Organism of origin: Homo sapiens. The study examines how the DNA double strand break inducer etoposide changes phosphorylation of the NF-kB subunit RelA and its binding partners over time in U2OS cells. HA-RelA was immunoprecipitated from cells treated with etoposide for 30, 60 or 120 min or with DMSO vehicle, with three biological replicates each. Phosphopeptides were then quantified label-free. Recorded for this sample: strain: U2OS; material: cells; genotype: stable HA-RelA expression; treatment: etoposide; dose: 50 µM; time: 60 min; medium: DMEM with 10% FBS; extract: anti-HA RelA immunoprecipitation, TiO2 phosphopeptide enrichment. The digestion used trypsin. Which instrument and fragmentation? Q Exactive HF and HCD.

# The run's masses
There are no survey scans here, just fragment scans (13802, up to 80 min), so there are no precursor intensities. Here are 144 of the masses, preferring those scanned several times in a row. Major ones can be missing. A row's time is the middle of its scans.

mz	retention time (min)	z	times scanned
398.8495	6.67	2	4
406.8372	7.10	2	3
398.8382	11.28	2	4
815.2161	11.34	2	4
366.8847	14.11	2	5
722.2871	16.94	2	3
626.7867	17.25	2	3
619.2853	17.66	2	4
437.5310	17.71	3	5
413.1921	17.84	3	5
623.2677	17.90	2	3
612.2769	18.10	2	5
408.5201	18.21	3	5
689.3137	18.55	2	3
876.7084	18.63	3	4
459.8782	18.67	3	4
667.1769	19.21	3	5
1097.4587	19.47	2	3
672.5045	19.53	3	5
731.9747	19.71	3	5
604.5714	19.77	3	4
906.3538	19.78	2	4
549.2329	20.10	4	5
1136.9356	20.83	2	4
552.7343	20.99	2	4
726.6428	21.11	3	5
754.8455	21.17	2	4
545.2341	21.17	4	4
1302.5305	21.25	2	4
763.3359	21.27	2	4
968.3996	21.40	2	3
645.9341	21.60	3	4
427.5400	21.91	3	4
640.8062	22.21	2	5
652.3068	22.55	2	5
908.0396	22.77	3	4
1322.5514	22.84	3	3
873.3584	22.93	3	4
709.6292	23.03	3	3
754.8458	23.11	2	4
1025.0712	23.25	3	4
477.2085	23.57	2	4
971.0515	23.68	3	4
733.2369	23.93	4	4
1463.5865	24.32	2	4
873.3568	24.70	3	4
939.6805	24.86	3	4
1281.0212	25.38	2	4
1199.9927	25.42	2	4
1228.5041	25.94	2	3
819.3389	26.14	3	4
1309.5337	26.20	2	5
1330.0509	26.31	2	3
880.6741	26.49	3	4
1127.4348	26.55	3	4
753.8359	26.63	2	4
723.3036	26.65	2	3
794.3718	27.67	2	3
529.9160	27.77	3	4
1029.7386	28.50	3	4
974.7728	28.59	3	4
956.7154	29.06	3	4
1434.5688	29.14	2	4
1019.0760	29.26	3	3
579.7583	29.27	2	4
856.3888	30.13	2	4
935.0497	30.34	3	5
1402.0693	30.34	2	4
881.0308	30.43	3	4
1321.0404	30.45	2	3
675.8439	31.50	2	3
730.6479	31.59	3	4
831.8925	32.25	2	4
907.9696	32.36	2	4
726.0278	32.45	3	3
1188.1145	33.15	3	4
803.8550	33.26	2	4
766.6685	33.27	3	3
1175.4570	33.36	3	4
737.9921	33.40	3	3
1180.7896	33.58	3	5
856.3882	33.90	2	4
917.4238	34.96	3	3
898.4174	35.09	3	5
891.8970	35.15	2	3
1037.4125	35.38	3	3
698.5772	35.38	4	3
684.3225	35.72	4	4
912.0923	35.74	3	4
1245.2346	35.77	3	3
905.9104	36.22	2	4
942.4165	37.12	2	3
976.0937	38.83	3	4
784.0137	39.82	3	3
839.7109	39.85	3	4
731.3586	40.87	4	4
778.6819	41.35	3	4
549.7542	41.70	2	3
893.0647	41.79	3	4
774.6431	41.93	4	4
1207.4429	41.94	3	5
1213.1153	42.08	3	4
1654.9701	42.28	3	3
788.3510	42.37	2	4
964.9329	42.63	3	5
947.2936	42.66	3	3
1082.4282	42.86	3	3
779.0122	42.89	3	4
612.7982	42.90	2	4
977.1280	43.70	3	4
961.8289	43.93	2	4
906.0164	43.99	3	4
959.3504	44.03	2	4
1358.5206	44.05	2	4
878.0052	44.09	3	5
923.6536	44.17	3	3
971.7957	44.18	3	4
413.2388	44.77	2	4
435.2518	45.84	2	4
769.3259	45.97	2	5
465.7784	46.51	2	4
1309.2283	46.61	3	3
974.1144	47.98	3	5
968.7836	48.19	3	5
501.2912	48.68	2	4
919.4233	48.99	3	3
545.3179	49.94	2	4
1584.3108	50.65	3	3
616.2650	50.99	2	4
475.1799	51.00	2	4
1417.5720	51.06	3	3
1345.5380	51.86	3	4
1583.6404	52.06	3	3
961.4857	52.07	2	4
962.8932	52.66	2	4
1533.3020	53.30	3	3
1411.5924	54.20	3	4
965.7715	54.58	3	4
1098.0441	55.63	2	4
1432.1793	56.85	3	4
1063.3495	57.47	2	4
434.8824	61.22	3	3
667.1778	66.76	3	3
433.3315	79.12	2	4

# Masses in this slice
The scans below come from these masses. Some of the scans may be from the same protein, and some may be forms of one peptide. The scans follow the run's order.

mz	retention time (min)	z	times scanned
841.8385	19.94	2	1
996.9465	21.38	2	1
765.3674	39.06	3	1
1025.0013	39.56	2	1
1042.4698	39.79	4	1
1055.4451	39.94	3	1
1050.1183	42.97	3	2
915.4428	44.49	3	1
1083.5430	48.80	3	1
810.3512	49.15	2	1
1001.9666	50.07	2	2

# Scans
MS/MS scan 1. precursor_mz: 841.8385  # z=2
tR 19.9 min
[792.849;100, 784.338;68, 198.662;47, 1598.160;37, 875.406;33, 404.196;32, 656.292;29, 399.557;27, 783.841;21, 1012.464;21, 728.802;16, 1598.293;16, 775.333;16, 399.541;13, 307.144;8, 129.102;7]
Assigned peaks: y2 +C(+57.02)K at 307.144, y3 +P at 404.196, y7 at 875.406, y8 +H at 1012.464, y1-H2O at 129.102, y11-H3PO4++ at 656.292, p-H3PO4++ at 792.849
Call: C(+57.02)LS(+79.97)ETHGEREPC(+57.02)K - 0.65; or C(+57.02)LSET(+79.97)HGEREPC(+57.02)K - 0.25
From: E3 SUMO-protein ligase CBX4 (CBX4, O00257)

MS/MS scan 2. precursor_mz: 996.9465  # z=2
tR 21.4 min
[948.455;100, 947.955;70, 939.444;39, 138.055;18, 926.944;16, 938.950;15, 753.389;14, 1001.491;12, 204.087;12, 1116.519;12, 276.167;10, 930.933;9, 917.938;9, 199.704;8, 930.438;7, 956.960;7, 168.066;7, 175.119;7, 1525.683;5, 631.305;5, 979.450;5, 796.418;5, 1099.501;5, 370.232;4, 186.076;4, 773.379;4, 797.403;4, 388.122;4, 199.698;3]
Assigned peaks: y1 +R at 175.119, y2 +T at 276.167, y5 +PEE at 631.305, y7 +AA at 773.379, y9 +VE at 1001.491, y10 +D at 1116.519, b3 +GRR at 370.232, y10-NH3 at 1099.501, y14-H3PO4 at 1525.683, p-H3PO4++ at 947.955, p-H3PO4++ isotope at 948.455
Call: GRRPS(+79.97)QDDVEAAPEETR - 0.90
From: ATP-dependent DNA helicase Q4 (RECQL4, O94761)

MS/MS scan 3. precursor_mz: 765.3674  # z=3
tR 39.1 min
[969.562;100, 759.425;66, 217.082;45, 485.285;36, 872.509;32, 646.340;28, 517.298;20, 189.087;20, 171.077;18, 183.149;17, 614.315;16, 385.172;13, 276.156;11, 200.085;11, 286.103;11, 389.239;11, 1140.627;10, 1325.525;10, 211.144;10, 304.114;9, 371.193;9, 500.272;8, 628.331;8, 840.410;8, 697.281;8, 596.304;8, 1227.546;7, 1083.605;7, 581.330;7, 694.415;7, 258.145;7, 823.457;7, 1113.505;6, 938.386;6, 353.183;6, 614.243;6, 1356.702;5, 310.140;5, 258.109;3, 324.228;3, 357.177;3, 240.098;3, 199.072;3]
Assigned peaks: y2 +EK at 276.156, y3 +L at 389.239, y4 +Q at 517.298, y5 +E at 646.340, y6 +L at 759.425, y7 +L at 872.509, y8 +P at 969.562, y8++ at 485.285, y9 +N at 1083.605, y10 +G at 1140.627, y12 +SE at 1356.702, b2 +TD at 217.082, b3 +S at 304.114, b8 at 938.386, b12 at 1325.525, y2-H2O at 258.145, y4-NH3 at 500.272, y5-H2O at 628.331, b2-H2O at 199.072, b3-H2O at 286.103, b4-H2O at 385.172, b6-H3PO4 at 614.315, b8-H3PO4 at 840.410, b11-H3PO4 at 1113.505, b12-H3PO4 at 1227.546, a2 at 189.087, PL-CO internal at 183.149, PL internal at 211.144, EQ-H2O internal at 240.098, EQ internal at 258.109, PLL internal at 324.228, LEQ-H2O internal at 353.183, LEQ internal at 371.193, PLLEQ internal at 581.330, PESEGN internal at 614.243, PLLEQL internal at 694.415
Call: TDSVKT(+79.97)PESEGNPLLEQLEK - 0.90; or TDS(+79.97)VKTPESEGNPLLEQLEK - 0.05
From: Jun dimerization protein 2 (JDP2, Q8WYK2)

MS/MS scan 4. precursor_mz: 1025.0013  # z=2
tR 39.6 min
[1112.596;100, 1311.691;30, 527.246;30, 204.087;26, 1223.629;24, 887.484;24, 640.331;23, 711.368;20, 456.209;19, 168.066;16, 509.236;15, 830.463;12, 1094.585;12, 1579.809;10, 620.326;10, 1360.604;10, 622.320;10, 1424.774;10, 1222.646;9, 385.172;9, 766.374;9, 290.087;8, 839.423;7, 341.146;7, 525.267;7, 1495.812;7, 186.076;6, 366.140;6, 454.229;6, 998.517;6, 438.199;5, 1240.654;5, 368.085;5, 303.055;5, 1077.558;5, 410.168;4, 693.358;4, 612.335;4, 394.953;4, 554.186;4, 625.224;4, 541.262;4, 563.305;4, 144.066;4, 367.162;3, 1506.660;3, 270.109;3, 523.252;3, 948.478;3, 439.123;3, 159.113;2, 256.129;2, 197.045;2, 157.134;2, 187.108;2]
Assigned peaks: y5 at 563.305, y6 +G at 620.326, y8 +PL at 830.463, y9 +G at 887.484, y11 +PQ at 1112.596, y12 +Q at 1240.654, y13 +A at 1311.691, y14 +L at 1424.774, y15 +A at 1495.812, b2 +SV at 187.108, b5 +S(+79.97)EA at 554.186, b6 +A at 625.224, y10-NH3 at 998.517, y11-H2O at 1094.585, y12-H2O at 1222.646, y12-NH3 at 1223.629, b3-H3PO4 at 256.129, b4-H3PO4 at 385.172, b5-H3PO4 at 456.209, b6-H3PO4 at 527.246, b7-H3PO4 at 640.331, b8-H3PO4 at 711.368, b9-H3PO4 at 839.423, a2 at 159.113, S(+79.97)EA internal at 368.085, S(+79.97)EAA internal at 439.123
Call: SVS(+79.97)EAALAQPQGPLGTDSLK - 0.90; or S(+79.97)VSEAALAQPQGPLGTDSLK - 0.10
From: Hormone-sensitive lipase (LIPE, Q05469)

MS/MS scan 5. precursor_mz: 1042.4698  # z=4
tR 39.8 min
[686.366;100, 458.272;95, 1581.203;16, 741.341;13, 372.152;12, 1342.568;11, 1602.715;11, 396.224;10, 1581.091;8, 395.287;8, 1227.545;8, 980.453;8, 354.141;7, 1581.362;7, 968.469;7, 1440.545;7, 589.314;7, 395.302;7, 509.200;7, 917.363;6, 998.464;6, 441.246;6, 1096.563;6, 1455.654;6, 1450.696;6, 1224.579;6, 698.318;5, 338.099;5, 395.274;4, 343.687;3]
Assigned peaks: y4 at 458.272, y5 +M at 589.314, y6 +P at 686.366, y6++ at 343.687, y12 at 1440.545, b3 +QNE at 372.152, y4-NH3 at 441.246, y11-H3PO4 at 1227.545, y12-H3PO4 at 1342.568, y13-H3PO4 at 1455.654, y14-H3PO4 at 1602.715, b3-H2O at 354.141, b5-NH3 at 509.200, b22-NH3++ at 1224.579, PGLQ internal at 396.224, PPLQM(+15.99)D internal at 698.318
Call: QNEPGLQTEDVQKPPLQM(+15.99)DNSVFLDDDS(+79.97)NQPMPVSR isolated at M+2 - 0.35; or QNEPGLQTEDVQKPPLQM(+15.99)DN(+0.98)SVFLDDDS(+79.97)NQPMPVSR isolated at M+1 - 0.10
From: UPF0688 protein C1orf174 (C1orf174, Q8IYL3), if the peptide is right

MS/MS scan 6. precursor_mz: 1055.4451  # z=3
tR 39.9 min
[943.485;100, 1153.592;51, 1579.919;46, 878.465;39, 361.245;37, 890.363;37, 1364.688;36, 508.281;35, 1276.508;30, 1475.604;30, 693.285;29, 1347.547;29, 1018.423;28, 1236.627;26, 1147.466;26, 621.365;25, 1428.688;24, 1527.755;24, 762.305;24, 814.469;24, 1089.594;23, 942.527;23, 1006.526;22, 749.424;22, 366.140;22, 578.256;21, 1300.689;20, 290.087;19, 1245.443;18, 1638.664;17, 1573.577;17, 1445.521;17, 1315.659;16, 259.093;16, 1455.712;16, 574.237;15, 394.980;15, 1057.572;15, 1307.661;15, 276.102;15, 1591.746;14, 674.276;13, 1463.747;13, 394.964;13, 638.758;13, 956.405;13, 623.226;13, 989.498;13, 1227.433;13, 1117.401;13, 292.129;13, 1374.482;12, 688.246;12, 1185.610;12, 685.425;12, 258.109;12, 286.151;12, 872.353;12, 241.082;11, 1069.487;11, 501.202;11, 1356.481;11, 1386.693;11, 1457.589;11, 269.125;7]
Assigned peaks: y3 +TLK at 361.245, y4 +M(+15.99) at 508.281, y5 +L at 621.365, y6 +Q at 749.424, y7 +E at 878.465, y8 +Q at 1006.526, y9 +F at 1153.592, y12 +GAM(+15.99) at 1428.688, y13 +Y at 1591.746, b2 +ER at 286.151, b4 +YE at 578.256, b5 +D at 693.285, b9 at 1245.443, b9++ at 623.226, b10 +E at 1374.482, b11 +A at 1445.521, b12 +Q at 1573.577, y6-CH4SO at 685.425, y7-CH4SO at 814.469, y8-CH4SO at 942.527, y8-NH3 at 989.498, y9-CH4SO at 1089.594, y10-CH4SO at 1236.627, y11-CH4SO at 1307.661, y12-CH4SO at 1364.688, y13-CH4SO at 1527.755, b2-NH3 at 269.125, b6-H3PO4 at 762.305, b7-H3PO4 at 890.363, b8-H3PO4 at 1018.423, b9-H3PO4 at 1147.466, b9-H2O at 1227.433, b9-H3PO4++ at 574.237, b10-H3PO4 at 1276.508, b10-H2O at 1356.481, b10-H3PO4++ at 638.758, b11-H3PO4 at 1347.547, b11-H3PO4++ at 674.276, b12-H3PO4 at 1475.604, b13-H3PO4 at 1638.664, EE-H2O internal at 241.082, QE internal at 258.109, EE internal at 259.093, GAM(+15.99) internal at 276.102, QY internal at 292.129
Call: ERYEDS(+79.97)QQEEAQYGAM(+15.99)FQEQLM(+15.99)TLK - 0.99
From: Nuclear mitotic apparatus protein 1 (NUMA1, Q14980)

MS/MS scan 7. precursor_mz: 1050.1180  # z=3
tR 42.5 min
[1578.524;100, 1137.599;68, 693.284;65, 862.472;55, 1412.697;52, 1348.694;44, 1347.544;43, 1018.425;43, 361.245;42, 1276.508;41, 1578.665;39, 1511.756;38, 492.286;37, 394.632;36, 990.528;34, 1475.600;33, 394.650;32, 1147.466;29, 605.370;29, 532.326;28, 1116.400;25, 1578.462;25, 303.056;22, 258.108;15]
Compared with scan 6, this peptide measures about 15.98 Da lighter. Shared peaks include scan 6's b5 and y3. Moved by the same mass: scan 6's y5 to 605.370, y7 to 862.472, y8 to 990.528, y9 to 1137.599, y12 to 1412.697.
Assigned peaks: y3 +TLK at 361.245, y4 +M at 492.286, y5 +L at 605.370, y7 +EQ at 862.472, y8 +Q at 990.528, y9 +F at 1137.599, y12 +GAM(+15.99) at 1412.697, b5 at 693.284, b8 +S(+79.97)QQ at 1116.400, y12-CH4SO at 1348.694, y13-CH4SO at 1511.756, b8-H3PO4 at 1018.425, b9-H3PO4 at 1147.466, b10-H3PO4 at 1276.508, b11-H3PO4 at 1347.544, b12-H3PO4 at 1475.600, QE internal at 258.108
Call: ERYEDS(+79.97)QQEEAQYGAM(+15.99)FQEQLMTLK - 0.99
From: Nuclear mitotic apparatus protein 1 (NUMA1, Q14980)

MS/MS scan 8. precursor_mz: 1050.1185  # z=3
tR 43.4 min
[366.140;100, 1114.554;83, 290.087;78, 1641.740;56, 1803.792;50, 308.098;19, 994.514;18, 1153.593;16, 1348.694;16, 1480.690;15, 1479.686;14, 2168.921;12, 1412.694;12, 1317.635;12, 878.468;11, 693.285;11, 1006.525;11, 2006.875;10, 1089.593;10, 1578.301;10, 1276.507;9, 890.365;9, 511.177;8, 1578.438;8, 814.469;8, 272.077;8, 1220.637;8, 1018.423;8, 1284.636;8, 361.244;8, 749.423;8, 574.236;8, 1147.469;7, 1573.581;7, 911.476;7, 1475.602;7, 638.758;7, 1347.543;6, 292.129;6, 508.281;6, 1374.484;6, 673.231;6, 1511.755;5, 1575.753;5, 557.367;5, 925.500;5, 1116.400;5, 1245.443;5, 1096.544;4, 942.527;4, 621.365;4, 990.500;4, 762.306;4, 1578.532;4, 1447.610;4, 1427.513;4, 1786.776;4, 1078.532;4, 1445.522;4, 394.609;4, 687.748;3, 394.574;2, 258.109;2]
Same precursor as scan 7. A modification may sit on another residue here, which would move the fragments between the two sites. Shared peaks include scan 7's b5, b8, y3 and y12.
Assigned peaks: y3 +TLK at 361.244, y4 +M(+15.99) at 508.281, y5 +L at 621.365, y6 +Q at 749.423, y7 +E at 878.468, y8 +Q at 1006.525, y9 +F at 1153.593, y10 +M at 1284.636, y12 +GA at 1412.694, y13 +Y at 1575.753, b5 at 693.285, b8 +S(+79.97)QQ at 1116.400, b9 +E at 1245.443, b10 +E at 1374.484, b10++ at 687.748, b11 +A at 1445.522, b12 +Q at 1573.581, y5-CH4SO at 557.367, y7-CH4SO at 814.469, y8-CH4SO at 942.527, y9-CH4SO at 1089.593, y10-CH4SO at 1220.637, y12-CH4SO at 1348.694, y13-CH4SO at 1511.755, b6-H3PO4 at 762.306, b7-H3PO4 at 890.365, b8-H3PO4 at 1018.423, b9-H3PO4 at 1147.469, b9-H3PO4++ at 574.236, b10-H3PO4 at 1276.507, b10-H3PO4++ at 638.758, b11-H3PO4 at 1347.543, b11-H2O at 1427.513, b12-H3PO4 at 1475.602, YGA internal at 292.129
Call: ERYEDS(+79.97)QQEEAQYGAMFQEQLM(+15.99)TLK - 0.99
From: Nuclear mitotic apparatus protein 1 (NUMA1, Q14980)

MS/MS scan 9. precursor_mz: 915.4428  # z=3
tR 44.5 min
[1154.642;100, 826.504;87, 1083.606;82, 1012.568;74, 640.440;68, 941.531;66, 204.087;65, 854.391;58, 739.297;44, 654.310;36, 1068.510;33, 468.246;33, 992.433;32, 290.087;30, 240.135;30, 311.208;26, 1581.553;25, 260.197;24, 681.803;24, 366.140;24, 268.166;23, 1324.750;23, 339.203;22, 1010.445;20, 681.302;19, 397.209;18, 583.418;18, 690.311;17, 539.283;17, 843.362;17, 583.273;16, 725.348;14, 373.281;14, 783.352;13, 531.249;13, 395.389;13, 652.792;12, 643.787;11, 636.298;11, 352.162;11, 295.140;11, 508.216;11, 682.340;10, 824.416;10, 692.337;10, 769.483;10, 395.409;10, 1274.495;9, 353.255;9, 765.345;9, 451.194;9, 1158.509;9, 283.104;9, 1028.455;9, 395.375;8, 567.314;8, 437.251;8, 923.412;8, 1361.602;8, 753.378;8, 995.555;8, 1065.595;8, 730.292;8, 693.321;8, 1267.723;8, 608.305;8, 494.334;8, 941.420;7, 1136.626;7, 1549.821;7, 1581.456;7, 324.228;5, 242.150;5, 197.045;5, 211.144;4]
Assigned peaks: y2 +LK at 260.197, y3 +L at 373.281, y5 +PL at 583.418, y6 +G at 640.440, y7 +E at 769.483, y8 +G at 826.504, y9 +D at 941.531, y10 +A at 1012.568, y11 +A at 1083.606, y12 +A at 1154.642, y13 +L at 1267.723, y14 +G at 1324.750, b3 +APA at 240.135, b4 +V at 339.203, b5 +E at 468.246, b6 +A at 539.283, b7 +D at 654.310, b8 +A at 725.348, b9 +E at 854.391, b10 +S at 941.420, b11 +S at 1028.455, y11-H2O at 1065.595, y12-H2O at 1136.626, b7-H2O at 636.298, b10-H2O at 923.412, b11-H2O at 1010.445, b13-H2O at 1274.495, a4 at 311.208, PL internal at 211.144, GLA internal at 242.150, PAV internal at 268.166, PLL internal at 324.228, PAVE internal at 397.209, PAVEAD internal at 583.273
Call: APAVEADAESSPS(+79.97)QGLAAADGEGPLLLK - 0.55; or APAVEADAESS(+79.97)PSQGLAAADGEGPLLLK - 0.40
From: DDB1- and CUL4-associated factor 12-like protein 1 (DCAF12L1, Q5VU92)

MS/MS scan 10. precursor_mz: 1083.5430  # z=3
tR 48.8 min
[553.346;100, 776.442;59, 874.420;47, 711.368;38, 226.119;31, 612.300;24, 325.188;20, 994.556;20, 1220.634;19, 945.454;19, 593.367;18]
Assigned peaks: y5 at 553.346, y8 +PGS(+79.97) at 874.420, y9 +A at 945.454, b6 at 612.300, b7 +V at 711.368, y8-H3PO4 at 776.442, y26-H3PO4++ at 1220.634, PQ internal at 226.119, PQV internal at 325.188, PPVSLV internal at 593.367
Call: AEVSPQVPPVSLVSGGLSPAMDGQAPGS(+79.97)PPALR - 0.60
From: Ubiquitin carboxyl-terminal hydrolase 43 (USP43, Q70EL4), if the peptide is right

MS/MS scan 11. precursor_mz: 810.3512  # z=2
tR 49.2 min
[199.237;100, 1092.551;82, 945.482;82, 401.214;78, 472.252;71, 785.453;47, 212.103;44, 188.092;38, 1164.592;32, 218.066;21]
Assigned peaks: y3 +PER at 401.214, y4 +A at 472.252, y7 +SLL at 785.453, y8 +C(+57.02) at 945.482, y9 +F at 1092.551
Call: S(+79.97)MSAAFC(+57.02)SLLAPER - 0.50; or SMS(+79.97)AAFC(+57.02)SLLAPER - 0.40
From: Ras and Rab interactor 1 (RIN1, Q13671)

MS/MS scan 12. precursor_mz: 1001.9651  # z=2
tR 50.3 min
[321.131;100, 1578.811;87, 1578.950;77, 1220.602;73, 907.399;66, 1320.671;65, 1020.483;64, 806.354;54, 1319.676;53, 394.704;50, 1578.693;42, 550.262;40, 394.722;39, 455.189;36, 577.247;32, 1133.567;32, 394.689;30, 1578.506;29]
Assigned peaks: y5 at 577.247, y8 +GTA at 806.354, y9 +T at 907.399, y10 +L at 1020.483, y11 +L at 1133.567, y12 +S at 1220.602, y13 +V at 1319.676, y13 isotope at 1320.671
Call: STS(+79.97)QSIVSLLTGTAGEDEK - 0.30; or STSQS(+79.97)IVSLLTGTAGEDEK - 0.30; or S(+79.97)TSQSIVSLLTGTAGEDEK - 0.20; or ST(+79.97)SQSIVSLLTGTAGEDEK - 0.10
From: Ubiquitin carboxyl-terminal hydrolase 43 (USP43, Q70EL4)

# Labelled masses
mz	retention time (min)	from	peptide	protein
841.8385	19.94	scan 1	C(+57.02)LS(+79.97)ETHGEREPC(+57.02)K (site uncertain)	CBX4
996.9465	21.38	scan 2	GRRPS(+79.97)QDDVEAAPEETR	RECQL4
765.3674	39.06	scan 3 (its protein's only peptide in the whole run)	TDSVKT(+79.97)PESEGNPLLEQLEK (site uncertain)	JDP2 (rests on one peptide)
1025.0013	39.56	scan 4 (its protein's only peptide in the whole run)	SVS(+79.97)EAALAQPQGPLGTDSLK (site uncertain)	LIPE (rests on one peptide)
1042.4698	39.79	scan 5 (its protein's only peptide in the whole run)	QNEPGLQTEDVQKPPLQM(+15.99)DNSVFLDDDS(+79.97)NQPMPVSR isolated at M+2 (only a guess)	C1orf174, if the peptide is right (rests on one peptide)
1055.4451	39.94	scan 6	ERYEDS(+79.97)QQEEAQYGAM(+15.99)FQEQLM(+15.99)TLK	NUMA1
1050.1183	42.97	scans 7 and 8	ERYEDS(+79.97)QQEEAQYGAMFQEQLM(+15.99)TLK	NUMA1
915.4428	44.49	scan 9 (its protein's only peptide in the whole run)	APAVEADAESSPS(+79.97)QGLAAADGEGPLLLK (site uncertain)	DCAF12L1 (rests on one peptide)
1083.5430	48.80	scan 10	AEVSPQVPPVSLVSGGLSPAMDGQAPGS(+79.97)PPALR (uncertain)	USP43, if the peptide is right
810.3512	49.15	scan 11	S(+79.97)MSAAFC(+57.02)SLLAPER (site uncertain)	RIN1
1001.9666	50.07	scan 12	STS(+79.97)QSIVSLLTGTAGEDEK (site uncertain)	USP43